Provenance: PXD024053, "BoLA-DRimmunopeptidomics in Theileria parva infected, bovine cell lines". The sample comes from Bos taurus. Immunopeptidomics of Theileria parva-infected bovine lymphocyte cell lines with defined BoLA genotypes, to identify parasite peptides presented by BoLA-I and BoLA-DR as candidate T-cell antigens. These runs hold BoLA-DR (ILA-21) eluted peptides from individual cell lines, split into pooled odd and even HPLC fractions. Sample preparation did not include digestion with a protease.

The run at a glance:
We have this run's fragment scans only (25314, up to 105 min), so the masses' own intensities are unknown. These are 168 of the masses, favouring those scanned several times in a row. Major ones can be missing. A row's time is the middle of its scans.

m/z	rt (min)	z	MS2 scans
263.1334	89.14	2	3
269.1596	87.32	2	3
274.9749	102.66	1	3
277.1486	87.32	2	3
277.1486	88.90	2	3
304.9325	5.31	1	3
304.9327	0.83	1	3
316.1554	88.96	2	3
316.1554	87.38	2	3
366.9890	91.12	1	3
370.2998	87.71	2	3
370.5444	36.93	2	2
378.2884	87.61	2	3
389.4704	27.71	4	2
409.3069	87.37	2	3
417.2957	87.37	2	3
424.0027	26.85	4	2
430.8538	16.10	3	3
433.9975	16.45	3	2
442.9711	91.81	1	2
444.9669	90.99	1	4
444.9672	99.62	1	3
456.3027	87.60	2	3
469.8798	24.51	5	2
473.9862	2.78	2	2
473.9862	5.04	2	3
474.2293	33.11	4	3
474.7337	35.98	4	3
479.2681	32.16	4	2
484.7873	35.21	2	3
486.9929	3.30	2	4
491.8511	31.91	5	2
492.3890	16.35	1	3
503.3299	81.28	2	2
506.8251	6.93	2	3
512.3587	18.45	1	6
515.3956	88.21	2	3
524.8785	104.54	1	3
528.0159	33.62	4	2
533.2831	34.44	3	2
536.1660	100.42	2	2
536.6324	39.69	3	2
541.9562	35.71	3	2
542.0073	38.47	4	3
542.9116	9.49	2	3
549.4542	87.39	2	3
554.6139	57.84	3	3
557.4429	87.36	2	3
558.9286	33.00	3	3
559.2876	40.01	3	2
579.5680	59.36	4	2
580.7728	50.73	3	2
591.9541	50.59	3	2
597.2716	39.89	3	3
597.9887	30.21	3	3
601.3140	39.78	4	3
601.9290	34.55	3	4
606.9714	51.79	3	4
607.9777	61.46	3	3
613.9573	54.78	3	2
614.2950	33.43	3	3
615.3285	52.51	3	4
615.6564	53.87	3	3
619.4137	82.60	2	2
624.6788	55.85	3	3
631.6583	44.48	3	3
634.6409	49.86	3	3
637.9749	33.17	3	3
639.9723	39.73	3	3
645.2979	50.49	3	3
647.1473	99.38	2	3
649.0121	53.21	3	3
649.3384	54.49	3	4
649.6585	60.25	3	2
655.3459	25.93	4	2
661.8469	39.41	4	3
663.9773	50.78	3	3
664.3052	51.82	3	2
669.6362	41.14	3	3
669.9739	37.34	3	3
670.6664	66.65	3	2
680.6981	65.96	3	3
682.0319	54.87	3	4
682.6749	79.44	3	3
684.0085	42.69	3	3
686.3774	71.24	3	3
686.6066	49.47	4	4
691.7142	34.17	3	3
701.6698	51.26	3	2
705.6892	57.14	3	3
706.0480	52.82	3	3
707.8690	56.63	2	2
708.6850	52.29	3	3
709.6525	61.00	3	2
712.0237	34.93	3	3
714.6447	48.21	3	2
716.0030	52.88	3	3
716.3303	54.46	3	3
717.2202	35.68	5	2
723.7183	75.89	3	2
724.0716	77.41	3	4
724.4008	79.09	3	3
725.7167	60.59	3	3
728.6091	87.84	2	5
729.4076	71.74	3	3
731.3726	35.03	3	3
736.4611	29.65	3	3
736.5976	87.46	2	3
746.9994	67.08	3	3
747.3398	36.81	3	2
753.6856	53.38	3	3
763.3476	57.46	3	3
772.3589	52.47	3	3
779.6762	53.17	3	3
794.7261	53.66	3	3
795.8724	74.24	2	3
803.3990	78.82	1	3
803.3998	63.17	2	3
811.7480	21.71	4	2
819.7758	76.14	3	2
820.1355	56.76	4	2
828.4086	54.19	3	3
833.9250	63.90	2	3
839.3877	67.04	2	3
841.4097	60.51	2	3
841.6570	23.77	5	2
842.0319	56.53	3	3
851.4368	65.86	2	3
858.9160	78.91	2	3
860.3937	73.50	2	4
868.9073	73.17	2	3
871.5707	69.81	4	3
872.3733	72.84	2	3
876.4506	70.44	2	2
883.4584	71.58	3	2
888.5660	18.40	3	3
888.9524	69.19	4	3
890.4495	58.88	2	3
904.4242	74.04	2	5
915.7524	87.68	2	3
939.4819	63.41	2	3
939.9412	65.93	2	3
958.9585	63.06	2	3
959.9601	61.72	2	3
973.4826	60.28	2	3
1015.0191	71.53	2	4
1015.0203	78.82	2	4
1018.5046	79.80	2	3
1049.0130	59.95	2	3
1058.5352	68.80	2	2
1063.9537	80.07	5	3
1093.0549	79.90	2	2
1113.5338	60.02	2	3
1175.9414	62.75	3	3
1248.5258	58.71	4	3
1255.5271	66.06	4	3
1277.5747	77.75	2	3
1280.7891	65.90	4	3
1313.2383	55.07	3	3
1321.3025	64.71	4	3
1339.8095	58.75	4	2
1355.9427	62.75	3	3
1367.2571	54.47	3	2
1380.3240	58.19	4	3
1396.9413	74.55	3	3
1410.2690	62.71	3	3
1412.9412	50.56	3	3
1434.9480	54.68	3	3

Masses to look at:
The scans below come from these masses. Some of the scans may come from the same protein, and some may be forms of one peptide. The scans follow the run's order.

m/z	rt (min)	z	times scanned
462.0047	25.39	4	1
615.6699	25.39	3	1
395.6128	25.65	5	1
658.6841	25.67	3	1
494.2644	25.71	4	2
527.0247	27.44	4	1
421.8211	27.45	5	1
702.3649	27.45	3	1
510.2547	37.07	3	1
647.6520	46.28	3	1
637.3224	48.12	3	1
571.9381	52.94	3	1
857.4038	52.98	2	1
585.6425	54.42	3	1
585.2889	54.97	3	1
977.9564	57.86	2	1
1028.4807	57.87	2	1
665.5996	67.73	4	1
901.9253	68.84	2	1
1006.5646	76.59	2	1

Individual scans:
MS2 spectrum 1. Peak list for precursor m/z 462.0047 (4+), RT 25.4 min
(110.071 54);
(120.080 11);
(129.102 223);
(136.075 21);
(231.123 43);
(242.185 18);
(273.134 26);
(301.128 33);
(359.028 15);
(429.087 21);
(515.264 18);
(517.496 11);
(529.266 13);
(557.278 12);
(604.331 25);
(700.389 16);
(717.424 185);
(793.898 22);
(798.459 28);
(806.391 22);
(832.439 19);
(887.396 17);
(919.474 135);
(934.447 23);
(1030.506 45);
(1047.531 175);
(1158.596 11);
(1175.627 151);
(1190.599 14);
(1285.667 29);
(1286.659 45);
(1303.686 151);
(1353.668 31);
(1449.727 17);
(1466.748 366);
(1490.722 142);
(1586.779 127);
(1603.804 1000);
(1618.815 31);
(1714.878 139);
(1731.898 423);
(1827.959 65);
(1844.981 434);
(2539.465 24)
Assignment: IKHYQKQSDGLCRRL
Match probability: 99%
Source protein: Tyrosine-protein kinase (Lyn, D4QGC1)
Peaks accounted for:
(110.071 54) <imm H>;
(120.080 11) <unassigned>;
(129.102 223) <unassigned>;
(136.075 21) <imm Y>;
(231.123 43) <unassigned>;
(242.185 18) <b2+>;
(273.134 26) <internal HY-CO>;
(301.128 33) <internal HY>;
(359.028 15) <unassigned>;
(429.087 21) <unassigned>;
(515.264 18) <y9-H2O++>;
(517.496 11) <unassigned>;
(529.266 13) <unassigned>;
(557.278 12) <internal KHYQ>;
(604.331 25) <unassigned>;
(700.389 16) <y6-NH3+>;
(717.424 185) <unassigned>;
(793.898 22) <y13-NH3++>;
(798.459 28) <b6+>;
(806.391 22) <unassigned>;
(832.439 19) <y7+>;
(887.396 17) <unassigned>;
(919.474 135) <y8+>;
(934.447 23) <unassigned>;
(1030.506 45) <y9-NH3+>;
(1047.531 175) <y9+>;
(1158.596 11) <y10-NH3+>;
(1175.627 151) <y10+>;
(1190.599 14) <unassigned>;
(1285.667 29) <y11-H2O+>;
(1286.659 45) <y11-NH3+>;
(1303.686 151) <y11+>;
(1353.668 31) <unassigned>;
(1449.727 17) <y12-NH3+>;
(1466.748 366) <y12+>;
(1490.722 142) <unassigned>;
(1586.779 127) <y13-NH3+>;
(1603.804 1000) <y13+>;
(1618.815 31) <unassigned>;
(1714.878 139) <y14-NH3+>;
(1731.898 423) <y14+>;
(1827.959 65) <unassigned>;
(1844.981 434) <precursor+>;
(2539.465 24) <unassigned>

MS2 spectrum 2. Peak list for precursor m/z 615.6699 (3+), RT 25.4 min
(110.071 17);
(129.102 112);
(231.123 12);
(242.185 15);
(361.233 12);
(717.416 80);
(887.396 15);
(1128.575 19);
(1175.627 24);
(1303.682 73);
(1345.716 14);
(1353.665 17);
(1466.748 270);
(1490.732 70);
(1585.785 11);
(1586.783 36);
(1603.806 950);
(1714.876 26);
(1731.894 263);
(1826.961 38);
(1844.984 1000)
The same neutral mass as scan 1, at another charge and at about the same time. The peaks in common include that scan's b2+, y10+, y11+, y12+, y13+ and y14+.
Assignment: IKHYQKQSDGLCRRL
Match probability: 90%
Source protein: Tyrosine-protein kinase (Lyn, D4QGC1)
Peaks accounted for:
(110.071 17) <imm H>;
(129.102 112) <unassigned>;
(231.123 12) <unassigned>;
(242.185 15) <b2+>;
(361.233 12) <b3-H2O+>;
(717.416 80) <y6+>;
(887.396 15) <unassigned>;
(1128.575 19) <b9+>;
(1175.627 24) <y10+>;
(1303.682 73) <y11+>;
(1345.716 14) <unassigned>;
(1353.665 17) <unassigned>;
(1466.748 270) <y12+>;
(1490.732 70) <unassigned>;
(1585.785 11) <y13-H2O+>;
(1586.783 36) <y13-NH3+>;
(1603.806 950) <y13+>;
(1714.876 26) <y14-NH3+>;
(1731.894 263) <y14+>;
(1826.961 38) <unassigned>;
(1844.984 1000) <precursor+>

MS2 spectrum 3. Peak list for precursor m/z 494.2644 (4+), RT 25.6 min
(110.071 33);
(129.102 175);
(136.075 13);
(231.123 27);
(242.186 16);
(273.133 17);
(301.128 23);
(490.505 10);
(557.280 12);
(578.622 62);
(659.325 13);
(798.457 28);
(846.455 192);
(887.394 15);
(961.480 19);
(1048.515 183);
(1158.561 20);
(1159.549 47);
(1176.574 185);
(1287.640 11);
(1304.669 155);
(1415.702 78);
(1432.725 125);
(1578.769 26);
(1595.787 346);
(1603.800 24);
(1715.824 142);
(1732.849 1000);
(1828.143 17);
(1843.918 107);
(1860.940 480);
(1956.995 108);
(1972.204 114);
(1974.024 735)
Compared with scan 1, the neutral mass is about 129.04 Da heavier. Recurring here: scan 1's b2+ and b6+. Moved by the same mass: that scan's y7+ to 961.480 (y8+ here), y8+ to 1048.515 (y9+ here), y9+ to 1176.574 (y10+ here), y10+ to 1304.669 (y11+ here), y11+ to 1432.725 (y12+ here).
Assignment: IKHYQKQSDGLCRRLE
Match probability: 99%
Source protein: Tyrosine-protein kinase (Lyn, D4QGC1)
Peaks accounted for:
(110.071 33) <imm H>;
(129.102 175) <unassigned>;
(136.075 13) <imm Y>;
(231.123 27) <unassigned>;
(242.186 16) <b2+>;
(273.133 17) <internal HY-CO>;
(301.128 23) <internal HY>;
(490.505 10) <unassigned>;
(557.280 12) <internal KHYQ>;
(578.622 62) <unassigned>;
(659.325 13) <y5-NH3+>;
(798.457 28) <b6+>;
(846.455 192) <y7+>;
(887.394 15) <unassigned>;
(961.480 19) <y8+>;
(1048.515 183) <y9+>;
(1158.561 20) <y10-H2O+>;
(1159.549 47) <y10-NH3+>;
(1176.574 185) <y10+>;
(1287.640 11) <y11-NH3+>;
(1304.669 155) <y11+>;
(1415.702 78) <y12-NH3+>;
(1432.725 125) <y12+>;
(1578.769 26) <y13-NH3+>;
(1595.787 346) <y13+>;
(1603.800 24) <unassigned>;
(1715.824 142) <y14-NH3+>;
(1732.849 1000) <y14+>;
(1828.143 17) <unassigned>;
(1843.918 107) <y15-NH3+>;
(1860.940 480) <y15+>;
(1956.995 108) <unassigned>;
(1972.204 114) <unassigned>;
(1974.024 735) <precursor+>

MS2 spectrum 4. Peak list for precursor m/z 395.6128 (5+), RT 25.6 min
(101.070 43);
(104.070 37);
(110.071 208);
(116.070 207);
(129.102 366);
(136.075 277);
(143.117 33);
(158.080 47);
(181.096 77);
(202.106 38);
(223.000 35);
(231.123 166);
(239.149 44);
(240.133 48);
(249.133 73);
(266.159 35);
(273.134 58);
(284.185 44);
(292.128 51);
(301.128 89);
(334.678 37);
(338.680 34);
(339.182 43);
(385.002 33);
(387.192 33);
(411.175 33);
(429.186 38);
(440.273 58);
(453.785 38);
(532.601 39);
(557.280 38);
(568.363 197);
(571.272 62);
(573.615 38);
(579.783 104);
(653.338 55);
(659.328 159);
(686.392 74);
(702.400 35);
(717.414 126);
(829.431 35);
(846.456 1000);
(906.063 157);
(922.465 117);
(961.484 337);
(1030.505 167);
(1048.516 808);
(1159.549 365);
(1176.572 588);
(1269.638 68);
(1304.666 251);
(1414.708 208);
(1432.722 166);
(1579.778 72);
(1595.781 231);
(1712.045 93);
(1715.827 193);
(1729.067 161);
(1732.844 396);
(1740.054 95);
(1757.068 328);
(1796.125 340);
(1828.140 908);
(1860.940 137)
Same neutral mass as scan 3, at another charge and at about the same time. Shared peaks include that scan's y8+, y9+, y10+, y11+, y12+, y13+, y14+ and y15+.
Assignment: IKHYQKQSDGLCRRLE
Match probability: 99%
Source protein: Tyrosine-protein kinase (Lyn, D4QGC1)
Peaks accounted for:
(101.070 43) <imm Q>;
(104.070 37) <unassigned>;
(110.071 208) <imm H>;
(116.070 207) <unassigned>;
(129.102 366) <unassigned>;
(136.075 277) <imm Y>;
(143.117 33) <unassigned>;
(158.080 47) <unassigned>;
(181.096 77) <unassigned>;
(202.106 38) <unassigned>;
(223.000 35) <unassigned>;
(231.123 166) <unassigned>;
(239.149 44) <unassigned>;
(240.133 48) <unassigned>;
(249.133 73) <unassigned>;
(266.159 35) <internal KH>;
(273.134 58) <internal HY-CO>;
(284.185 44) <unassigned>;
(292.128 51) <internal YQ>;
(301.128 89) <internal HY>;
(334.678 37) <unassigned>;
(338.680 34) <y5++>;
(339.182 43) <unassigned>;
(385.002 33) <unassigned>;
(387.192 33) <unassigned>;
(411.175 33) <unassigned>;
(429.186 38) <internal HYQ>;
(440.273 58) <unassigned>;
(453.785 38) <unassigned>;
(532.601 39) <y13+++>;
(557.280 38) <internal KHYQ>;
(568.363 197) <unassigned>;
(571.272 62) <unassigned>;
(573.615 38) <unassigned>;
(579.783 104) <y10-H2O++>;
(653.338 55) <b5-NH3+>;
(659.328 159) <y5-NH3+>;
(686.392 74) <unassigned>;
(702.400 35) <unassigned>;
(717.414 126) <unassigned>;
(829.431 35) <y7-NH3+>;
(846.456 1000) <y7+>;
(906.063 157) <unassigned>;
(922.465 117) <y15-NH3++>;
(961.484 337) <y8+>;
(1030.505 167) <y9-H2O+>;
(1048.516 808) <y9+>;
(1159.549 365) <y10-NH3+>;
(1176.572 588) <y10+>;
(1269.638 68) <unassigned>;
(1304.666 251) <y11+>;
(1414.708 208) <y12-H2O+>;
(1432.722 166) <y12+>;
(1579.778 72) <unassigned>;
(1595.781 231) <y13+>;
(1712.045 93) <unassigned>;
(1715.827 193) <y14-NH3+>;
(1729.067 161) <unassigned>;
(1732.844 396) <y14+>;
(1740.054 95) <unassigned>;
(1757.068 328) <unassigned>;
(1796.125 340) <unassigned>;
(1828.140 908) <unassigned>;
(1860.940 137) <y15+>

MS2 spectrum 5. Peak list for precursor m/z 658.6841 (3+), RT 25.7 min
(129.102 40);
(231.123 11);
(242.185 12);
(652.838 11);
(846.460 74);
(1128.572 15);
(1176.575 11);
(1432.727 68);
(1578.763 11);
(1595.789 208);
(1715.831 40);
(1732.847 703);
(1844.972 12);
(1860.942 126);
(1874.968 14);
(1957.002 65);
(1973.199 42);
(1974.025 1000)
The same neutral mass as scan 3, at another charge and at about the same time. Shared peaks include that scan's b2+, y7+, y10+, y12+, y13+, y14+ and y15+.
Assignment: IKHYQKQSDGLCRRLE
Match probability: 90%
Source protein: Tyrosine-protein kinase (Lyn, D4QGC1)
Peaks accounted for:
(129.102 40) <unassigned>;
(231.123 11) <unassigned>;
(242.185 12) <b2+>;
(652.838 11) <y11++>;
(846.460 74) <y7+>;
(1128.572 15) <b9+>;
(1176.575 11) <y10+>;
(1432.727 68) <y12+>;
(1578.763 11) <y13-NH3+>;
(1595.789 208) <y13+>;
(1715.831 40) <y14-NH3+>;
(1732.847 703) <y14+>;
(1844.972 12) <unassigned>;
(1860.942 126) <y15+>;
(1874.968 14) <unassigned>;
(1957.002 65) <unassigned>;
(1973.199 42) <unassigned>;
(1974.025 1000) <precursor+>

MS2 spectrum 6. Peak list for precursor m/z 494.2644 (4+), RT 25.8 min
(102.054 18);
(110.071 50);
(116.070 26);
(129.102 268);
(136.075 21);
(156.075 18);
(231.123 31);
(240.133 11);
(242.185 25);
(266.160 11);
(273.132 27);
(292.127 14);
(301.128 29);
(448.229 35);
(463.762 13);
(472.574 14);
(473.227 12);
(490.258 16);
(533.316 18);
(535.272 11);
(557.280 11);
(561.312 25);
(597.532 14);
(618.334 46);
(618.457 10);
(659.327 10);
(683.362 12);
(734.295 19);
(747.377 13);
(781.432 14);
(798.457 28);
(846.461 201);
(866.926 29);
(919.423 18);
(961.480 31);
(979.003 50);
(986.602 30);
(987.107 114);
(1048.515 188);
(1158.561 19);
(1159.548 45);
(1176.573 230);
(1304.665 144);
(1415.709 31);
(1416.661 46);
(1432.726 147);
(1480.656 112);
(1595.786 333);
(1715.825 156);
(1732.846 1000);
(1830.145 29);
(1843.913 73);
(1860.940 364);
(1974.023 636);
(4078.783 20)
Same precursor as scan 3 and at about the same time. Shared peaks include scan 3's y8+, y9+, y10+, y11+, y12+, y13+, y14+ and y15+.
Assignment: IKHYQKQSDGLCRRLE
Match probability: 99%
Source protein: Tyrosine-protein kinase (Lyn, D4QGC1)
Peaks accounted for:
(102.054 18) <imm E>;
(110.071 50) <imm H>;
(116.070 26) <unassigned>;
(129.102 268) <unassigned>;
(136.075 21) <imm Y>;
(156.075 18) <unassigned>;
(231.123 31) <unassigned>;
(240.133 11) <unassigned>;
(242.185 25) <b2+>;
(266.160 11) <internal KH>;
(273.132 27) <internal HY-CO>;
(292.127 14) <internal YQ>;
(301.128 29) <internal HY>;
(448.229 35) <unassigned>;
(463.762 13) <b7++>;
(472.574 14) <unassigned>;
(473.227 12) <unassigned>;
(490.258 16) <unassigned>;
(533.316 18) <unassigned>;
(535.272 11) <unassigned>;
(557.280 11) <internal KHYQ>;
(561.312 25) <unassigned>;
(597.532 14) <unassigned>;
(618.334 46) <unassigned>;
(618.457 10) <unassigned>;
(659.327 10) <y5-NH3+>;
(683.362 12) <unassigned>;
(734.295 19) <unassigned>;
(747.377 13) <unassigned>;
(781.432 14) <b6-NH3+>;
(798.457 28) <b6+>;
(846.461 201) <y7+>;
(866.926 29) <y14++>;
(919.423 18) <unassigned>;
(961.480 31) <y8+>;
(979.003 50) <unassigned>;
(986.602 30) <unassigned>;
(987.107 114) <unassigned>;
(1048.515 188) <y9+>;
(1158.561 19) <y10-H2O+>;
(1159.548 45) <y10-NH3+>;
(1176.573 230) <y10+>;
(1304.665 144) <y11+>;
(1415.709 31) <y12-NH3+>;
(1416.661 46) <unassigned>;
(1432.726 147) <y12+>;
(1480.656 112) <unassigned>;
(1595.786 333) <y13+>;
(1715.825 156) <y14-NH3+>;
(1732.846 1000) <y14+>;
(1830.145 29) <unassigned>;
(1843.913 73) <y15-NH3+>;
(1860.940 364) <y15+>;
(1974.023 636) <precursor+>;
(4078.783 20) <unassigned>

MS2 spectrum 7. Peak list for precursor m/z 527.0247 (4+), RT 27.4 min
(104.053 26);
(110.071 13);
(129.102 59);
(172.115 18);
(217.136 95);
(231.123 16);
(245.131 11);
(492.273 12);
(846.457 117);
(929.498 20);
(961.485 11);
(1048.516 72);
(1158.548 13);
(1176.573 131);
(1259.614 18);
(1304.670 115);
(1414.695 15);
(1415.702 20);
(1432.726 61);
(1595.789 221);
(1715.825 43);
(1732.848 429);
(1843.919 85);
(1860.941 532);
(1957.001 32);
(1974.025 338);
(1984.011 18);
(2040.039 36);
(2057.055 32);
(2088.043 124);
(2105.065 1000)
Relative to scan 5, the neutral mass is about 131.04 Da heavier. Recurring here: that scan's y7+, y10+, y12+, y13+, y14+ and y15+. Moved by the same mass: scan 5's b9+ to 1259.614 (b10+ here).
Assignment: MIKHYQKQSDGLCRRLE
Match probability: 99%
Source protein: Tyrosine-protein kinase (Lyn, D4QGC1)
Peaks accounted for:
(104.053 26) <imm M>;
(110.071 13) <imm H>;
(129.102 59) <unassigned>;
(172.115 18) <unassigned>;
(217.136 95) <a2+>;
(231.123 16) <unassigned>;
(245.131 11) <b2+>;
(492.273 12) <b4-H2O+>;
(846.457 117) <y7+>;
(929.498 20) <b7+>;
(961.485 11) <y8+>;
(1048.516 72) <y9+>;
(1158.548 13) <unassigned>;
(1176.573 131) <y10+>;
(1259.614 18) <b10+>;
(1304.670 115) <y11+>;
(1414.695 15) <unassigned>;
(1415.702 20) <y12-NH3+>;
(1432.726 61) <y12+>;
(1595.789 221) <y13+>;
(1715.825 43) <y14-NH3+>;
(1732.848 429) <y14+>;
(1843.919 85) <y15-NH3+>;
(1860.941 532) <y15+>;
(1957.001 32) <y16-NH3+>;
(1974.025 338) <y16+>;
(1984.011 18) <unassigned>;
(2040.039 36) <unassigned>;
(2057.055 32) <unassigned>;
(2088.043 124) <unassigned>;
(2105.065 1000) <precursor+>

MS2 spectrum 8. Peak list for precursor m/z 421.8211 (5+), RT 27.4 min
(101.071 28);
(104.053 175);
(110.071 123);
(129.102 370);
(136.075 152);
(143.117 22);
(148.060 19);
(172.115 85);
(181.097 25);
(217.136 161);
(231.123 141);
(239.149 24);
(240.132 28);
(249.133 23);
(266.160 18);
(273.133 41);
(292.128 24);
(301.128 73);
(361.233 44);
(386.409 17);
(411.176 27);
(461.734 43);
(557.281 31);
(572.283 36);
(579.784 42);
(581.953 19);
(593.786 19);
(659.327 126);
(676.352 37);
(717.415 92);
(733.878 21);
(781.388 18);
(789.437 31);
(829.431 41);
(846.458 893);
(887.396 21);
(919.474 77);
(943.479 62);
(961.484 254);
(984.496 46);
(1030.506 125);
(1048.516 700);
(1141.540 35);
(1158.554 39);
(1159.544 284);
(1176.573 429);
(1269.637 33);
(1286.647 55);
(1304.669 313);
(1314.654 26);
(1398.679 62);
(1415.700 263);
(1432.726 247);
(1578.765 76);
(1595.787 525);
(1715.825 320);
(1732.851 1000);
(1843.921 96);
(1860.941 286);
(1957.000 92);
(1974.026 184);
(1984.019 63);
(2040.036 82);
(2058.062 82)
The same neutral mass as scan 7, at another charge and at about the same time. The peaks in common include that scan's y9+, y10+, y11+, y12+, y13+, y14+, y15+ and y16+.
Assignment: MIKHYQKQSDGLCRRLE
Match probability: 99%
Source protein: Tyrosine-protein kinase (Lyn, D4QGC1)
Peaks accounted for:
(101.071 28) <imm Q>;
(104.053 175) <imm M>;
(110.071 123) <imm H>;
(129.102 370) <unassigned>;
(136.075 152) <imm Y>;
(143.117 22) <unassigned>;
(148.060 19) <y1+>;
(172.115 85) <unassigned>;
(181.097 25) <unassigned>;
(217.136 161) <a2+>;
(231.123 141) <unassigned>;
(239.149 24) <unassigned>;
(240.132 28) <unassigned>;
(249.133 23) <unassigned>;
(266.160 18) <internal KH>;
(273.133 41) <internal HY-CO>;
(292.128 24) <internal YQ>;
(301.128 73) <internal HY>;
(361.233 44) <unassigned>;
(386.409 17) <unassigned>;
(411.176 27) <unassigned>;
(461.734 43) <unassigned>;
(557.281 31) <internal KHYQ>;
(572.283 36) <unassigned>;
(579.784 42) <y10-H2O++>;
(581.953 19) <unassigned>;
(593.786 19) <unassigned>;
(659.327 126) <y5-NH3+>;
(676.352 37) <y5+>;
(717.415 92) <unassigned>;
(733.878 21) <unassigned>;
(781.388 18) <unassigned>;
(789.437 31) <y6+>;
(829.431 41) <y7-NH3+>;
(846.458 893) <y7+>;
(887.396 21) <unassigned>;
(919.474 77) <unassigned>;
(943.479 62) <y8-H2O+>;
(961.484 254) <y8+>;
(984.496 46) <unassigned>;
(1030.506 125) <y9-H2O+>;
(1048.516 700) <y9+>;
(1141.540 35) <unassigned>;
(1158.554 39) <y10-H2O+>;
(1159.544 284) <y10-NH3+>;
(1176.573 429) <y10+>;
(1269.637 33) <unassigned>;
(1286.647 55) <y11-H2O+>;
(1304.669 313) <y11+>;
(1314.654 26) <unassigned>;
(1398.679 62) <unassigned>;
(1415.700 263) <y12-NH3+>;
(1432.726 247) <y12+>;
(1578.765 76) <y13-NH3+>;
(1595.787 525) <y13+>;
(1715.825 320) <y14-NH3+>;
(1732.851 1000) <y14+>;
(1843.921 96) <y15-NH3+>;
(1860.941 286) <y15+>;
(1957.000 92) <y16-NH3+>;
(1974.026 184) <y16+>;
(1984.019 63) <unassigned>;
(2040.036 82) <unassigned>;
(2058.062 82) <unassigned>

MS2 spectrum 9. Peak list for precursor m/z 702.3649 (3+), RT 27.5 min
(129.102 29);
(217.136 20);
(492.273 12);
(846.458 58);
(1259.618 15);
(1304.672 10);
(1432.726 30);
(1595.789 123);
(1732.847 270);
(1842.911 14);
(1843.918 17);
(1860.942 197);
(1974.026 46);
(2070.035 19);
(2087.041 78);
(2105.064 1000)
Same neutral mass as scan 7, in a different charge state and at about the same time. Shared peaks include that scan's b10+, y7+, y11+, y12+, y13+, y14+, y15+ and y16+.
Assignment: MIKHYQKQSDGLCRRLE
Match probability: 90%
Source protein: Tyrosine-protein kinase (Lyn, D4QGC1)
Peaks accounted for:
(129.102 29) <unassigned>;
(217.136 20) <a2+>;
(492.273 12) <b4-H2O+>;
(846.458 58) <y7+>;
(1259.618 15) <b10+>;
(1304.672 10) <y11+>;
(1432.726 30) <y12+>;
(1595.789 123) <y13+>;
(1732.847 270) <y14+>;
(1842.911 14) <unassigned>;
(1843.918 17) <y15-NH3+>;
(1860.942 197) <y15+>;
(1974.026 46) <y16+>;
(2070.035 19) <unassigned>;
(2087.041 78) <unassigned>;
(2105.064 1000) <precursor+>

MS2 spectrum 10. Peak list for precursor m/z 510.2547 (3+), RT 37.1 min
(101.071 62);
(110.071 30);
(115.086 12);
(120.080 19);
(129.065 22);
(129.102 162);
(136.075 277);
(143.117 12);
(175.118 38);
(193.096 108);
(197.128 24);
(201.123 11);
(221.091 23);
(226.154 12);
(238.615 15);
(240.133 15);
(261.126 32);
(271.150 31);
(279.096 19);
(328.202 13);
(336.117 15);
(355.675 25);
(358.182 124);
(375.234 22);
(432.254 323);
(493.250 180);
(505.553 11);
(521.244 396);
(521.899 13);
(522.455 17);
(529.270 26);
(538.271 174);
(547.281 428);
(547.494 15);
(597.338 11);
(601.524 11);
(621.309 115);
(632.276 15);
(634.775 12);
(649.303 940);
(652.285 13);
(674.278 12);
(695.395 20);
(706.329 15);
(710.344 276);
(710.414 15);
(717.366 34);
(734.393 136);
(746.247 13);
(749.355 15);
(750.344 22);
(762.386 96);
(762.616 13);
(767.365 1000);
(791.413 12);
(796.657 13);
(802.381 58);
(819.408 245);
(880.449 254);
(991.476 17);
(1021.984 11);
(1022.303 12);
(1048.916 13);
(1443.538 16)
Assignment: RNSYQIGYDGSLR
Match probability: 99%
Source protein: Teneurin-3 (TENM3, A0A3Q1LVP8)
Peaks accounted for:
(101.071 62) <imm Q>;
(110.071 30) <unassigned>;
(115.086 12) <unassigned>;
(120.080 19) <unassigned>;
(129.065 22) <unassigned>;
(129.102 162) <unassigned>;
(136.075 277) <imm Y>;
(143.117 12) <unassigned>;
(175.118 38) <y1+>;
(193.096 108) <internal GY-CO>;
(197.128 24) <unassigned>;
(201.123 11) <internal SL>;
(221.091 23) <internal GY>;
(226.154 12) <unassigned>;
(238.615 15) <unassigned>;
(240.133 15) <unassigned>;
(261.126 32) <b4++>;
(271.150 31) <b2+>;
(279.096 19) <internal YD>;
(328.202 13) <unassigned>;
(336.117 15) <internal GYD>;
(355.675 25) <y6++>;
(358.182 124) <b3+>;
(375.234 22) <y3+>;
(432.254 323) <y4+>;
(493.250 180) <a4+>;
(505.553 11) <unassigned>;
(521.244 396) <b4+>;
(521.899 13) <unassigned>;
(522.455 17) <unassigned>;
(529.270 26) <y5-H2O+>;
(538.271 174) <unassigned>;
(547.281 428) <y5+>;
(547.494 15) <unassigned>;
(597.338 11) <unassigned>;
(601.524 11) <unassigned>;
(621.309 115) <a5+>;
(632.276 15) <b5-NH3+>;
(634.775 12) <unassigned>;
(649.303 940) <b5+>;
(652.285 13) <unassigned>;
(674.278 12) <unassigned>;
(695.395 20) <unassigned>;
(706.329 15) <unassigned>;
(710.344 276) <y6+>;
(710.414 15) <unassigned>;
(717.366 34) <unassigned>;
(734.393 136) <a6+>;
(746.247 13) <unassigned>;
(749.355 15) <y7-H2O+>;
(750.344 22) <y7-NH3+>;
(762.386 96) <b6+>;
(762.616 13) <unassigned>;
(767.365 1000) <y7+>;
(791.413 12) <a7+>;
(796.657 13) <unassigned>;
(802.381 58) <b7-NH3+>;
(819.408 245) <b7+>;
(880.449 254) <y8+>;
(991.476 17) <y9-NH3+>;
(1021.984 11) <unassigned>;
(1022.303 12) <unassigned>;
(1048.916 13) <unassigned>;
(1443.538 16) <unassigned>

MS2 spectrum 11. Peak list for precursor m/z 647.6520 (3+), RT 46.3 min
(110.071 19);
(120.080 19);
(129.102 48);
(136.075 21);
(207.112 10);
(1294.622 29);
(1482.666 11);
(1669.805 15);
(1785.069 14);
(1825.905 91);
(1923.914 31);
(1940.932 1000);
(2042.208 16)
Assignment: DRQIFRFSEDGMVNAR
Match probability: 90%
Source protein: Teneurin-3 (TENM3, A0A3Q1LVP8)
Peaks accounted for:
(110.071 19) <unassigned>;
(120.080 19) <imm F>;
(129.102 48) <unassigned>;
(136.075 21) <unassigned>;
(207.112 10) <unassigned>;
(1294.622 29) <b10+>;
(1482.666 11) <b12+>;
(1669.805 15) <y14+>;
(1785.069 14) <unassigned>;
(1825.905 91) <y15+>;
(1923.914 31) <unassigned>;
(1940.932 1000) <precursor+>;
(2042.208 16) <unassigned>

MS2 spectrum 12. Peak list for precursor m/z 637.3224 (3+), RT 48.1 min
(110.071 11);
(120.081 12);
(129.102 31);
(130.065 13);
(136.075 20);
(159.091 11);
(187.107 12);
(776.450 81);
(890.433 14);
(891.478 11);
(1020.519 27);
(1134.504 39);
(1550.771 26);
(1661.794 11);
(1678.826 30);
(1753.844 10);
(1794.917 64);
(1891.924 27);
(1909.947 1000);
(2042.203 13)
Assignment: DVQYRLDEDGFLRQR
Match probability: 90%
Source protein: Teneurin-3 (TENM3, A0A3Q1LVP8)
Peaks accounted for:
(110.071 11) <unassigned>;
(120.081 12) <imm F>;
(129.102 31) <unassigned>;
(130.065 13) <unassigned>;
(136.075 20) <imm Y>;
(159.091 11) <unassigned>;
(187.107 12) <a2+>;
(776.450 81) <y6+>;
(890.433 14) <b7+>;
(891.478 11) <y7+>;
(1020.519 27) <y8+>;
(1134.504 39) <b9+>;
(1550.771 26) <y12-NH3+>;
(1661.794 11) <unassigned>;
(1678.826 30) <y13-NH3+>;
(1753.844 10) <unassigned>;
(1794.917 64) <y14+>;
(1891.924 27) <unassigned>;
(1909.947 1000) <precursor+>;
(2042.203 13) <unassigned>

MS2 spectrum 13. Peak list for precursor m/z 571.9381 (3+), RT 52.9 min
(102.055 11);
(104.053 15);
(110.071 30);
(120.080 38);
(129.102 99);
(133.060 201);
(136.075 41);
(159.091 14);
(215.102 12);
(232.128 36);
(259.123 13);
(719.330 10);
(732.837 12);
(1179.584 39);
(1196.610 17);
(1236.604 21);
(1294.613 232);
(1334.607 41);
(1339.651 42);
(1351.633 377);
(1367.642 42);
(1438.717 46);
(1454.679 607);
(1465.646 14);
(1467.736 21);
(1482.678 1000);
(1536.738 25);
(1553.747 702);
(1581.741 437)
Assignment: DRQIFRFSEDGMVN
Match probability: 90%
Source protein: Teneurin-3 (TENM3, A0A3Q1LVP8)
Peaks accounted for:
(102.055 11) <imm E>;
(104.053 15) <imm M>;
(110.071 30) <unassigned>;
(120.080 38) <imm F>;
(129.102 99) <unassigned>;
(133.060 201) <y1+>;
(136.075 41) <unassigned>;
(159.091 14) <unassigned>;
(215.102 12) <y2-NH3+>;
(232.128 36) <y2+>;
(259.123 13) <unassigned>;
(719.330 10) <unassigned>;
(732.837 12) <b12-H2O++>;
(1179.584 39) <b9+>;
(1196.610 17) <unassigned>;
(1236.604 21) <unassigned>;
(1294.613 232) <b10+>;
(1334.607 41) <b11-NH3+>;
(1339.651 42) <unassigned>;
(1351.633 377) <b11+>;
(1367.642 42) <unassigned>;
(1438.717 46) <unassigned>;
(1454.679 607) <a12+>;
(1465.646 14) <b12-NH3+>;
(1467.736 21) <unassigned>;
(1482.678 1000) <b12+>;
(1536.738 25) <unassigned>;
(1553.747 702) <a13+>;
(1581.741 437) <b13+>

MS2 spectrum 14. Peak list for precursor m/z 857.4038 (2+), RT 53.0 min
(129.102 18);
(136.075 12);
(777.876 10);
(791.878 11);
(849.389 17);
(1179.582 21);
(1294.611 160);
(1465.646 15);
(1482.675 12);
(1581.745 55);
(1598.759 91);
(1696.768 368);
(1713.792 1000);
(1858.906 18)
The same neutral mass as scan 13, at another charge and at about the same time. The peaks in common include that scan's b9+, b10+, b12+ and b13+.
Assignment: DRQIFRFSEDGMVN
Match probability: 90%
Source protein: Teneurin-3 (TENM3, A0A3Q1LVP8)
Peaks accounted for:
(129.102 18) <unassigned>;
(136.075 12) <unassigned>;
(777.876 10) <unassigned>;
(791.878 11) <unassigned>;
(849.389 17) <unassigned>;
(1179.582 21) <b9+>;
(1294.611 160) <b10+>;
(1465.646 15) <b12-NH3+>;
(1482.675 12) <b12+>;
(1581.745 55) <b13+>;
(1598.759 91) <y13+>;
(1696.768 368) <unassigned>;
(1713.792 1000) <precursor+>;
(1858.906 18) <unassigned>

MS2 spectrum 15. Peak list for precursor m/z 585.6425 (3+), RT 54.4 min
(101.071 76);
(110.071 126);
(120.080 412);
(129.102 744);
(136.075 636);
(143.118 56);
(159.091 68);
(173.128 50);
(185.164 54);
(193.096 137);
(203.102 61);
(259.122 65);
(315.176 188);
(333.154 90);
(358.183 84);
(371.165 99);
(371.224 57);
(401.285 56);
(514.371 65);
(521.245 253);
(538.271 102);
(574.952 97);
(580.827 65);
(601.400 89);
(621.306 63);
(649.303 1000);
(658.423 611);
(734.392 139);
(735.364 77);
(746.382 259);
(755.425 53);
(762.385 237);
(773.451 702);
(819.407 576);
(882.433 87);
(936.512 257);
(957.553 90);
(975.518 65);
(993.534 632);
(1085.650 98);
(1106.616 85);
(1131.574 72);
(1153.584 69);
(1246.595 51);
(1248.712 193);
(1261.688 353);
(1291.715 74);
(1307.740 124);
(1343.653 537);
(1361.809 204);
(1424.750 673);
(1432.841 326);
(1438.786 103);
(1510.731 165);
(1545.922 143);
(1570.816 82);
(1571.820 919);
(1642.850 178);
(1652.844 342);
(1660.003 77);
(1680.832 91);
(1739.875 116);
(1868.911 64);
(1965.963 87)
Against scan 10, this peptide measures about 226.16 Da heavier. Recurring here: that scan's b3+, b4+, b5+, b6+ and b7+. Moved by the same mass: scan 10's y1+ to 401.285 (y3+ here), y3+ to 601.400 (y5+ here), y4+ to 658.423 (y6+ here), y5+ to 773.451 (y7+ here), y6+ to 936.512 (y8+ here).
Assignment: RNSYQIGYDGSLRII
Match probability: 99%
Source protein: Teneurin-3 (TENM3, A0A3Q1LVP8)
Peaks accounted for:
(101.071 76) <imm Q>;
(110.071 126) <unassigned>;
(120.080 412) <unassigned>;
(129.102 744) <unassigned>;
(136.075 636) <imm Y>;
(143.118 56) <unassigned>;
(159.091 68) <unassigned>;
(173.128 50) <unassigned>;
(185.164 54) <unassigned>;
(193.096 137) <unassigned>;
(203.102 61) <unassigned>;
(259.122 65) <unassigned>;
(315.176 188) <unassigned>;
(333.154 90) <unassigned>;
(358.183 84) <b3+>;
(371.165 99) <unassigned>;
(371.224 57) <unassigned>;
(401.285 56) <y3+>;
(514.371 65) <y4+>;
(521.245 253) <b4+>;
(538.271 102) <unassigned>;
(574.952 97) <unassigned>;
(580.827 65) <unassigned>;
(601.400 89) <y5+>;
(621.306 63) <a5+>;
(649.303 1000) <b5+>;
(658.423 611) <y6+>;
(734.392 139) <a6+>;
(735.364 77) <unassigned>;
(746.382 259) <unassigned>;
(755.425 53) <unassigned>;
(762.385 237) <b6+>;
(773.451 702) <y7+>;
(819.407 576) <b7+>;
(882.433 87) <unassigned>;
(936.512 257) <y8+>;
(957.553 90) <unassigned>;
(975.518 65) <y9-H2O+>;
(993.534 632) <y9+>;
(1085.650 98) <unassigned>;
(1106.616 85) <y10+>;
(1131.574 72) <unassigned>;
(1153.584 69) <unassigned>;
(1246.595 51) <unassigned>;
(1248.712 193) <unassigned>;
(1261.688 353) <unassigned>;
(1291.715 74) <unassigned>;
(1307.740 124) <unassigned>;
(1343.653 537) <unassigned>;
(1361.809 204) <unassigned>;
(1424.750 673) <unassigned>;
(1432.841 326) <unassigned>;
(1438.786 103) <unassigned>;
(1510.731 165) <b13+>;
(1545.922 143) <unassigned>;
(1570.816 82) <unassigned>;
(1571.820 919) <unassigned>;
(1642.850 178) <unassigned>;
(1652.844 342) <unassigned>;
(1660.003 77) <unassigned>;
(1680.832 91) <unassigned>;
(1739.875 116) <unassigned>;
(1868.911 64) <unassigned>;
(1965.963 87) <unassigned>
Looks chimeric with: NAFYTLARDIKAKMD (3+, m/z 586.31): 333.154: b3+, 1261.688: y11+, 1424.750: y12+, 1571.820: y13+, 1642.850: y14+

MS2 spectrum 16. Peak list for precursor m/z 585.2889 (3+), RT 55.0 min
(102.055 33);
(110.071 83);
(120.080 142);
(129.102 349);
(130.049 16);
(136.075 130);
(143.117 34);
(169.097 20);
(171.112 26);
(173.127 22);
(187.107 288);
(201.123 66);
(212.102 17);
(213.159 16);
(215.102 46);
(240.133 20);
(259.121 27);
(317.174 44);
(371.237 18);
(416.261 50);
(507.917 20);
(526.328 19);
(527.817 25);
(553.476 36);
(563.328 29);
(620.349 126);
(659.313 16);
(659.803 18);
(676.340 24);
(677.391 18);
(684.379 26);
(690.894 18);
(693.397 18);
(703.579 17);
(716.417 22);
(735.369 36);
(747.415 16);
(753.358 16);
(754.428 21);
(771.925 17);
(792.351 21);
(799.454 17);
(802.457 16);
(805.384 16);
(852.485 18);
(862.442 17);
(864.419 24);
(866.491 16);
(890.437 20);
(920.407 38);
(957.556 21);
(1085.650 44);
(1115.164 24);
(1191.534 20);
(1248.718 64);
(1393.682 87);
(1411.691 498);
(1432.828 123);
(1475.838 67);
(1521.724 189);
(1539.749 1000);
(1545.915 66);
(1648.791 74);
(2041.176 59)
Against scan 12, this peptide measures about 156.10 Da lighter. Shared peaks include that scan's b7+. Moved by the same mass: scan 12's y6+ to 620.349 (y5+ here), y7+ to 735.369 (y6+ here), y8+ to 864.419 (y7+ here).
Assignment: DVQYRLDEDGFLRQ
Match probability: 99%
Source protein: Teneurin-3 (TENM3, A0A3Q1LVP8)
Peaks accounted for:
(102.055 33) <imm E>;
(110.071 83) <unassigned>;
(120.080 142) <imm F>;
(129.102 349) <unassigned>;
(130.049 16) <y1-NH3+>;
(136.075 130) <imm Y>;
(143.117 34) <unassigned>;
(169.097 20) <unassigned>;
(171.112 26) <unassigned>;
(173.127 22) <unassigned>;
(187.107 288) <a2+>;
(201.123 66) <unassigned>;
(212.102 17) <unassigned>;
(213.159 16) <unassigned>;
(215.102 46) <b2+>;
(240.133 20) <unassigned>;
(259.121 27) <unassigned>;
(317.174 44) <unassigned>;
(371.237 18) <unassigned>;
(416.261 50) <y3+>;
(507.917 20) <unassigned>;
(526.328 19) <unassigned>;
(527.817 25) <unassigned>;
(553.476 36) <unassigned>;
(563.328 29) <y4+>;
(620.349 126) <y5+>;
(659.313 16) <unassigned>;
(659.803 18) <unassigned>;
(676.340 24) <unassigned>;
(677.391 18) <unassigned>;
(684.379 26) <unassigned>;
(690.894 18) <unassigned>;
(693.397 18) <unassigned>;
(703.579 17) <unassigned>;
(716.417 22) <unassigned>;
(735.369 36) <y6+>;
(747.415 16) <unassigned>;
(753.358 16) <unassigned>;
(754.428 21) <unassigned>;
(771.925 17) <unassigned>;
(792.351 21) <unassigned>;
(799.454 17) <unassigned>;
(802.457 16) <unassigned>;
(805.384 16) <unassigned>;
(852.485 18) <unassigned>;
(862.442 17) <a7+>;
(864.419 24) <y7+>;
(866.491 16) <unassigned>;
(890.437 20) <b7+>;
(920.407 38) <unassigned>;
(957.556 21) <unassigned>;
(1085.650 44) <unassigned>;
(1115.164 24) <unassigned>;
(1191.534 20) <b10+>;
(1248.718 64) <unassigned>;
(1393.682 87) <y11-H2O+>;
(1411.691 498) <y11+>;
(1432.828 123) <unassigned>;
(1475.838 67) <unassigned>;
(1521.724 189) <unassigned>;
(1539.749 1000) <y12+>;
(1545.915 66) <unassigned>;
(1648.791 74) <unassigned>;
(2041.176 59) <unassigned>

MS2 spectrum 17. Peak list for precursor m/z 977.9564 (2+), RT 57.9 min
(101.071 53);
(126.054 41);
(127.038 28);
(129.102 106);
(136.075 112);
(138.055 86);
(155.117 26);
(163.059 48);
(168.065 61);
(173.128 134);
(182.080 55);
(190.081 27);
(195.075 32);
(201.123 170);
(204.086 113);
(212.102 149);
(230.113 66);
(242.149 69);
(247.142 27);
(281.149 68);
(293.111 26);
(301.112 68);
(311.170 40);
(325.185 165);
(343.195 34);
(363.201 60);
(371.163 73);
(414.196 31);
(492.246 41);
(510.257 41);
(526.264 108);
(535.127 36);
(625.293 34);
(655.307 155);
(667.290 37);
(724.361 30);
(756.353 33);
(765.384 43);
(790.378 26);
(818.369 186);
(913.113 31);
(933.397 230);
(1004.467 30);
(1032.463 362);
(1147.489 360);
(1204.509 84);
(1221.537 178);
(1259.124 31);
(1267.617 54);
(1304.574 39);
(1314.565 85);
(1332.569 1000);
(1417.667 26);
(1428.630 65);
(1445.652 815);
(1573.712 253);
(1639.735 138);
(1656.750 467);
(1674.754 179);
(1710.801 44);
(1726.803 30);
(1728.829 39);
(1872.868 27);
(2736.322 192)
Assignment: KYAYEYDVDGQLQTVY
Match probability: 99%
Source protein: Teneurin-3 (TENM3, A0A3Q1LVP8)
Peaks accounted for:
(101.071 53) <imm Q>;
(126.054 41) <unassigned>;
(127.038 28) <unassigned>;
(129.102 106) <unassigned>;
(136.075 112) <imm Y>;
(138.055 86) <unassigned>;
(155.117 26) <unassigned>;
(163.059 48) <unassigned>;
(168.065 61) <unassigned>;
(173.128 134) <internal TV-CO>;
(182.080 55) <y1+>;
(190.081 27) <unassigned>;
(195.075 32) <unassigned>;
(201.123 170) <internal TV>;
(204.086 113) <unassigned>;
(212.102 149) <internal QT-H2O>;
(230.113 66) <internal QT>;
(242.149 69) <internal QL>;
(247.142 27) <unassigned>;
(281.149 68) <y2+>;
(293.111 26) <internal YE>;
(301.112 68) <internal DGQ>;
(311.170 40) <unassigned>;
(325.185 165) <internal LQT-H2O>;
(343.195 34) <internal LQT>;
(363.201 60) <b3+>;
(371.163 73) <unassigned>;
(414.196 31) <internal DGQL>;
(492.246 41) <y4-H2O+>;
(510.257 41) <y4+>;
(526.264 108) <b4+>;
(535.127 36) <unassigned>;
(625.293 34) <unassigned>;
(655.307 155) <b5+>;
(667.290 37) <unassigned>;
(724.361 30) <unassigned>;
(756.353 33) <unassigned>;
(765.384 43) <unassigned>;
(790.378 26) <a6+>;
(818.369 186) <b6+>;
(913.113 31) <unassigned>;
(933.397 230) <b7+>;
(1004.467 30) <a8+>;
(1032.463 362) <b8+>;
(1147.489 360) <b9+>;
(1204.509 84) <b10+>;
(1221.537 178) <unassigned>;
(1259.124 31) <unassigned>;
(1267.617 54) <unassigned>;
(1304.574 39) <a11+>;
(1314.565 85) <b11-H2O+>;
(1332.569 1000) <b11+>;
(1417.667 26) <a12+>;
(1428.630 65) <b12-NH3+>;
(1445.652 815) <b12+>;
(1573.712 253) <b13+>;
(1639.735 138) <unassigned>;
(1656.750 467) <b14-H2O+>;
(1674.754 179) <b14+>;
(1710.801 44) <unassigned>;
(1726.803 30) <unassigned>;
(1728.829 39) <unassigned>;
(1872.868 27) <unassigned>;
(2736.322 192) <unassigned>

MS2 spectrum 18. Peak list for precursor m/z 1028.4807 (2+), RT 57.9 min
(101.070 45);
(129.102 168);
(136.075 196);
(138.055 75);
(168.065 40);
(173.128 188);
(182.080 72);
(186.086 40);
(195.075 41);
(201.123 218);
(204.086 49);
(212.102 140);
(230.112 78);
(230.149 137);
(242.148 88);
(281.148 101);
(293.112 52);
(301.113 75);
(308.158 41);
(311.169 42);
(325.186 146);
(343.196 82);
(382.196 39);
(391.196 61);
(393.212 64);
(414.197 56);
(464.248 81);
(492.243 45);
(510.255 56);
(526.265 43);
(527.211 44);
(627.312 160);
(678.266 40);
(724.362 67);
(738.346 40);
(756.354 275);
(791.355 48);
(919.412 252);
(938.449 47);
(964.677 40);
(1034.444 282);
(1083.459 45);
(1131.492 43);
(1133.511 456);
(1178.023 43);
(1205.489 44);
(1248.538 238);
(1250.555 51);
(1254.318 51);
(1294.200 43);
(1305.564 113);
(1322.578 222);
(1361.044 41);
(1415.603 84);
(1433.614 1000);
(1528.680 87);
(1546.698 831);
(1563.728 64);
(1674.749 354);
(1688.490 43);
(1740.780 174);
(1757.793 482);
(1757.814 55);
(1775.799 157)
Relative to scan 17, the neutral mass is about 101.05 Da heavier. Recurring here: that scan's y1+, y2+ and y4+. Moved by the same mass: that scan's b3+ to 464.248 (b4+ here), b4+ to 627.312 (b5+ here), b5+ to 756.354 (b6+ here), b6+ to 919.412 (b7+ here), b7+ to 1034.444 (b8+ here).
Assignment: TKYAYEYDVDGQLQTVY
Match probability: 99%
Source protein: Teneurin-3 (TENM3, A0A3Q1LVP8)
Peaks accounted for:
(101.070 45) <imm Q>;
(129.102 168) <unassigned>;
(136.075 196) <imm Y>;
(138.055 75) <unassigned>;
(168.065 40) <unassigned>;
(173.128 188) <internal TV-CO>;
(182.080 72) <y1+>;
(186.086 40) <internal GQ>;
(195.075 41) <unassigned>;
(201.123 218) <internal TV>;
(204.086 49) <unassigned>;
(212.102 140) <internal QT-H2O>;
(230.112 78) <internal QT>;
(230.149 137) <b2+>;
(242.148 88) <internal QL>;
(281.148 101) <y2+>;
(293.112 52) <internal YE>;
(301.113 75) <internal DGQ>;
(308.158 41) <unassigned>;
(311.169 42) <unassigned>;
(325.186 146) <internal LQT-H2O>;
(343.196 82) <internal LQT>;
(382.196 39) <y3+>;
(391.196 61) <unassigned>;
(393.212 64) <b3+>;
(414.197 56) <internal DGQL>;
(464.248 81) <b4+>;
(492.243 45) <y4-H2O+>;
(510.255 56) <y4+>;
(526.265 43) <internal KYAY>;
(527.211 44) <internal YAYE>;
(627.312 160) <b5+>;
(678.266 40) <unassigned>;
(724.362 67) <unassigned>;
(738.346 40) <b6-H2O+>;
(756.354 275) <b6+>;
(791.355 48) <unassigned>;
(919.412 252) <b7+>;
(938.449 47) <unassigned>;
(964.677 40) <unassigned>;
(1034.444 282) <b8+>;
(1083.459 45) <unassigned>;
(1131.492 43) <unassigned>;
(1133.511 456) <b9+>;
(1178.023 43) <unassigned>;
(1205.489 44) <unassigned>;
(1248.538 238) <b10+>;
(1250.555 51) <unassigned>;
(1254.318 51) <unassigned>;
(1294.200 43) <unassigned>;
(1305.564 113) <b11+>;
(1322.578 222) <unassigned>;
(1361.044 41) <unassigned>;
(1415.603 84) <b12-H2O+>;
(1433.614 1000) <b12+>;
(1528.680 87) <b13-H2O+>;
(1546.698 831) <b13+>;
(1563.728 64) <unassigned>;
(1674.749 354) <b14+>;
(1688.490 43) <unassigned>;
(1740.780 174) <unassigned>;
(1757.793 482) <b15-H2O+>;
(1757.814 55) <unassigned>;
(1775.799 157) <b15+>

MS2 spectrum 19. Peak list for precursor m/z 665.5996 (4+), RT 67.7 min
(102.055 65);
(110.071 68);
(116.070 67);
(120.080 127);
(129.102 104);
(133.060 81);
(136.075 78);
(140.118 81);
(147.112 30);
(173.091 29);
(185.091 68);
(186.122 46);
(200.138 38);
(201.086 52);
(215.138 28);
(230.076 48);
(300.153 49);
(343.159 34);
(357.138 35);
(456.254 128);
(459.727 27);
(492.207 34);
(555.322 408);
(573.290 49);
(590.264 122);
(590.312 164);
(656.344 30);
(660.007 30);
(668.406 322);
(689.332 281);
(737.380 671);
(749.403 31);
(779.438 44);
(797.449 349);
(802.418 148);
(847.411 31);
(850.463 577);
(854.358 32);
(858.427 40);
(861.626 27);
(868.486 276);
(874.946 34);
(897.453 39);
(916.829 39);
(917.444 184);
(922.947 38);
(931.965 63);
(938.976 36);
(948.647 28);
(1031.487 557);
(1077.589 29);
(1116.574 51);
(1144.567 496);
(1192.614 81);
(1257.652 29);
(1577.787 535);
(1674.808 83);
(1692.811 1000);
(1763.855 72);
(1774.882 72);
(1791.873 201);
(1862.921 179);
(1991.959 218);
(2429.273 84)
Assignment: DPGSPRYGKYLTLEDVAELVRPSP
Match probability: 90%
Source protein: Tripeptidyl-peptidase 1 (TPP1, Q0V8B6)
Peaks accounted for:
(102.055 65) <imm E>;
(110.071 68) <unassigned>;
(116.070 67) <y1+>;
(120.080 127) <unassigned>;
(129.102 104) <unassigned>;
(133.060 81) <unassigned>;
(136.075 78) <imm Y>;
(140.118 81) <unassigned>;
(147.112 30) <unassigned>;
(173.091 29) <internal AE-CO>;
(185.091 68) <a2+>;
(186.122 46) <internal GK>;
(200.138 38) <unassigned>;
(201.086 52) <internal AE>;
(215.138 28) <internal LT>;
(230.076 48) <unassigned>;
(300.153 49) <y3+>;
(343.159 34) <unassigned>;
(357.138 35) <b4+>;
(456.254 128) <y4+>;
(459.727 27) <unassigned>;
(492.207 34) <unassigned>;
(555.322 408) <y5+>;
(573.290 49) <unassigned>;
(590.264 122) <unassigned>;
(590.312 164) <unassigned>;
(656.344 30) <unassigned>;
(660.007 30) <unassigned>;
(668.406 322) <y6+>;
(689.332 281) <unassigned>;
(737.380 671) <unassigned>;
(749.403 31) <unassigned>;
(779.438 44) <y7-H2O+>;
(797.449 349) <y7+>;
(802.418 148) <unassigned>;
(847.411 31) <unassigned>;
(850.463 577) <unassigned>;
(854.358 32) <unassigned>;
(858.427 40) <unassigned>;
(861.626 27) <unassigned>;
(868.486 276) <y8+>;
(874.946 34) <unassigned>;
(897.453 39) <unassigned>;
(916.829 39) <unassigned>;
(917.444 184) <unassigned>;
(922.947 38) <b17-H2O++>;
(931.965 63) <b17++>;
(938.976 36) <unassigned>;
(948.647 28) <unassigned>;
(1031.487 557) <unassigned>;
(1077.589 29) <unassigned>;
(1116.574 51) <unassigned>;
(1144.567 496) <unassigned>;
(1192.614 81) <unassigned>;
(1257.652 29) <unassigned>;
(1577.787 535) <b14+>;
(1674.808 83) <b15-H2O+>;
(1692.811 1000) <b15+>;
(1763.855 72) <unassigned>;
(1774.882 72) <unassigned>;
(1791.873 201) <b16+>;
(1862.921 179) <b17+>;
(1991.959 218) <b18+>;
(2429.273 84) <y22-H2O+>
Looks chimeric with: GRNFDVIDNLIFSQEVK (3+, m/z 665.35): 147.112: y1+, 590.264: b5+, 590.312: y5+, 689.332: b6+, 737.380: y6+, 802.418: b7+, 850.463: y7+, 917.444: b8+, 1031.487: b9+, 1077.589: y9+, 1144.567: b10+, 1192.614: y10+, 1257.652: b11+

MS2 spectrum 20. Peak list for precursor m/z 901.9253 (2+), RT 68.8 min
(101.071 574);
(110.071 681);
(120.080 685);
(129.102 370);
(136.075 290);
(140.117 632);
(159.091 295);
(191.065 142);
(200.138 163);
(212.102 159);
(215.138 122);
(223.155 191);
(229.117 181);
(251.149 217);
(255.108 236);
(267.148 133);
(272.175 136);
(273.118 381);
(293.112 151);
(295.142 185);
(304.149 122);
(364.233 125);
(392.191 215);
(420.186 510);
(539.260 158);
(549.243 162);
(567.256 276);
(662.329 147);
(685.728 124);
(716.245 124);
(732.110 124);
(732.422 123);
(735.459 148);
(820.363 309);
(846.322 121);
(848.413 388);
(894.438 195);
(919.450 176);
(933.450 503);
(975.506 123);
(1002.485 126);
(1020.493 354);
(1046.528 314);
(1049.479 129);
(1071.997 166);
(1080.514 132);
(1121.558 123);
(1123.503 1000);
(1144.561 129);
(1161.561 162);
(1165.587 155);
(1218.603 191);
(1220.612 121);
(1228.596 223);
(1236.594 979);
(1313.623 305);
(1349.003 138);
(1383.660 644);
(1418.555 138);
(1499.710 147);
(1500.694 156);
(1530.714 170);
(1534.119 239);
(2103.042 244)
Assignment: GSQFFICTAKTEWLDG
Match probability: 99%
Source protein: Peptidyl-prolyl cis-trans isomerase A (PPIA, P62935)
Peaks accounted for:
(101.071 574) <imm Q>;
(110.071 681) <unassigned>;
(120.080 685) <imm F>;
(129.102 370) <unassigned>;
(136.075 290) <unassigned>;
(140.117 632) <unassigned>;
(159.091 295) <imm W>;
(191.065 142) <y2+>;
(200.138 163) <internal AK>;
(212.102 159) <unassigned>;
(215.138 122) <unassigned>;
(223.155 191) <unassigned>;
(229.117 181) <internal LD>;
(251.149 217) <unassigned>;
(255.108 236) <b3-H2O+>;
(267.148 133) <internal FF-CO>;
(272.175 136) <unassigned>;
(273.118 381) <b3+>;
(293.112 151) <unassigned>;
(295.142 185) <internal FF>;
(304.149 122) <y3+>;
(364.233 125) <unassigned>;
(392.191 215) <a4+>;
(420.186 510) <b4+>;
(539.260 158) <a5+>;
(549.243 162) <b5-H2O+>;
(567.256 276) <b5+>;
(662.329 147) <b6-H2O+>;
(685.728 124) <unassigned>;
(716.245 124) <unassigned>;
(732.110 124) <unassigned>;
(732.422 123) <unassigned>;
(735.459 148) <unassigned>;
(820.363 309) <unassigned>;
(846.322 121) <unassigned>;
(848.413 388) <y7+>;
(894.438 195) <unassigned>;
(919.450 176) <y8+>;
(933.450 503) <unassigned>;
(975.506 123) <unassigned>;
(1002.485 126) <y9-H2O+>;
(1020.493 354) <y9+>;
(1046.528 314) <unassigned>;
(1049.479 129) <unassigned>;
(1071.997 166) <unassigned>;
(1080.514 132) <unassigned>;
(1121.558 123) <unassigned>;
(1123.503 1000) <y10+>;
(1144.561 129) <unassigned>;
(1161.561 162) <unassigned>;
(1165.587 155) <unassigned>;
(1218.603 191) <unassigned>;
(1220.612 121) <unassigned>;
(1228.596 223) <unassigned>;
(1236.594 979) <y11+>;
(1313.623 305) <b12+>;
(1349.003 138) <unassigned>;
(1383.660 644) <y12+>;
(1418.555 138) <unassigned>;
(1499.710 147) <b13+>;
(1500.694 156) <unassigned>;
(1530.714 170) <y13+>;
(1534.119 239) <unassigned>;
(2103.042 244) <unassigned>

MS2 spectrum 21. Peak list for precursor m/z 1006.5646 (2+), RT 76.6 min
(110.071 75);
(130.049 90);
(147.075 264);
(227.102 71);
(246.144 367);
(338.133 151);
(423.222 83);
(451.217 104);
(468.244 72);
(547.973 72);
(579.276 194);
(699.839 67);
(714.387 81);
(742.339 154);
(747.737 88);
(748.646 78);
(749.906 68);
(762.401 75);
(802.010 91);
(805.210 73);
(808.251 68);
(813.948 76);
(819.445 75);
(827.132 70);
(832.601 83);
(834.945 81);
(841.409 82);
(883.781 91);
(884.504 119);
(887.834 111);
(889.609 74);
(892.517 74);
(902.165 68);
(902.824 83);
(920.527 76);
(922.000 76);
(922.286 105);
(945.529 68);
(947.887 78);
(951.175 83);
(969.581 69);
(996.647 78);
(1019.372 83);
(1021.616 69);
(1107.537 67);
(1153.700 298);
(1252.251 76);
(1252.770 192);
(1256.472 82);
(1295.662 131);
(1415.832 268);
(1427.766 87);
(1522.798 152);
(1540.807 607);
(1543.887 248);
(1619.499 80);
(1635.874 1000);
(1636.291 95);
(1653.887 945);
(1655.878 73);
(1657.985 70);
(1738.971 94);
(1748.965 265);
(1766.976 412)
Assignment: EPELQYVALRNINLIVQ
Match probability: 99%
Source protein: AP complex subunit beta (AP1B1, A0AAA9T8P4)
Peaks accounted for:
(110.071 75) <unassigned>;
(130.049 90) <y1-NH3+>;
(147.075 264) <y1+>;
(227.102 71) <b2+>;
(246.144 367) <y2+>;
(338.133 151) <b3-H2O+>;
(423.222 83) <unassigned>;
(451.217 104) <b4-H2O+>;
(468.244 72) <internal PELQ>;
(547.973 72) <unassigned>;
(579.276 194) <b5-H2O+>;
(699.839 67) <unassigned>;
(714.387 81) <unassigned>;
(742.339 154) <b6-H2O+>;
(747.737 88) <unassigned>;
(748.646 78) <unassigned>;
(749.906 68) <unassigned>;
(762.401 75) <b13-NH3++>;
(802.010 91) <unassigned>;
(805.210 73) <unassigned>;
(808.251 68) <unassigned>;
(813.948 76) <unassigned>;
(819.445 75) <unassigned>;
(827.132 70) <unassigned>;
(832.601 83) <unassigned>;
(834.945 81) <unassigned>;
(841.409 82) <b7-H2O+>;
(883.781 91) <unassigned>;
(884.504 119) <y15-H2O++>;
(887.834 111) <unassigned>;
(889.609 74) <unassigned>;
(892.517 74) <unassigned>;
(902.165 68) <unassigned>;
(902.824 83) <unassigned>;
(920.527 76) <unassigned>;
(922.000 76) <unassigned>;
(922.286 105) <unassigned>;
(945.529 68) <unassigned>;
(947.887 78) <unassigned>;
(951.175 83) <unassigned>;
(969.581 69) <y8+>;
(996.647 78) <unassigned>;
(1019.372 83) <unassigned>;
(1021.616 69) <unassigned>;
(1107.537 67) <unassigned>;
(1153.700 298) <y10+>;
(1252.251 76) <unassigned>;
(1252.770 192) <y11+>;
(1256.472 82) <unassigned>;
(1295.662 131) <b11-H2O+>;
(1415.832 268) <y12+>;
(1427.766 87) <unassigned>;
(1522.798 152) <b13-H2O+>;
(1540.807 607) <b13+>;
(1543.887 248) <y13+>;
(1619.499 80) <unassigned>;
(1635.874 1000) <b14-H2O+>;
(1636.291 95) <unassigned>;
(1653.887 945) <b14+>;
(1655.878 73) <unassigned>;
(1657.985 70) <unassigned>;
(1738.971 94) <a15+>;
(1748.965 265) <b15-H2O+>;
(1766.976 412) <b15+>

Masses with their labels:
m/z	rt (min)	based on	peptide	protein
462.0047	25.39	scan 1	IKHYQKQSDGLCRRL	Lyn
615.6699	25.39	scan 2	IKHYQKQSDGLCRRL	Lyn
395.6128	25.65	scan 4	IKHYQKQSDGLCRRLE	Lyn
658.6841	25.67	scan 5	IKHYQKQSDGLCRRLE	Lyn
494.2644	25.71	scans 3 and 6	IKHYQKQSDGLCRRLE	Lyn
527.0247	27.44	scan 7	MIKHYQKQSDGLCRRLE	Lyn
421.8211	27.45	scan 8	MIKHYQKQSDGLCRRLE	Lyn
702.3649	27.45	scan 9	MIKHYQKQSDGLCRRLE	Lyn
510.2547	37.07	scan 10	RNSYQIGYDGSLR	TENM3
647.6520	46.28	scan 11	DRQIFRFSEDGMVNAR	TENM3
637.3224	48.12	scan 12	DVQYRLDEDGFLRQR	TENM3
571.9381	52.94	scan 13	DRQIFRFSEDGMVN	TENM3
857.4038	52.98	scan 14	DRQIFRFSEDGMVN	TENM3
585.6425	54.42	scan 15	RNSYQIGYDGSLRII	TENM3
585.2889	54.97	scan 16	DVQYRLDEDGFLRQ	TENM3
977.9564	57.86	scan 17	KYAYEYDVDGQLQTVY	TENM3
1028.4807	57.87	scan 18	TKYAYEYDVDGQLQTVY	TENM3
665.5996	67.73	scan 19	DPGSPRYGKYLTLEDVAELVRPSP	TPP1
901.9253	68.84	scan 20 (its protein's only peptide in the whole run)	GSQFFICTAKTEWLDG	PPIA (rests on one peptide)
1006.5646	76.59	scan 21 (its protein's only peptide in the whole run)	EPELQYVALRNINLIVQ	AP1B1 (rests on one peptide)

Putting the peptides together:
- Scans 1, 2, 3, 4, 5, 6, 7, 8 and 9: 3 peptides of Tyrosine-protein kinase (Lyn, D4QGC1). These scans cover residues 207-223 of its 512 residues.
- Scans 10, 11, 12, 13, 14, 15, 16, 17 and 18: 8 peptides of Teneurin-3 (TENM3, A0A3Q1LVP8). These scans cover residues 1700-1714, 2008-2023, 2133-2149 and 2193-2207 of its 2706 residues.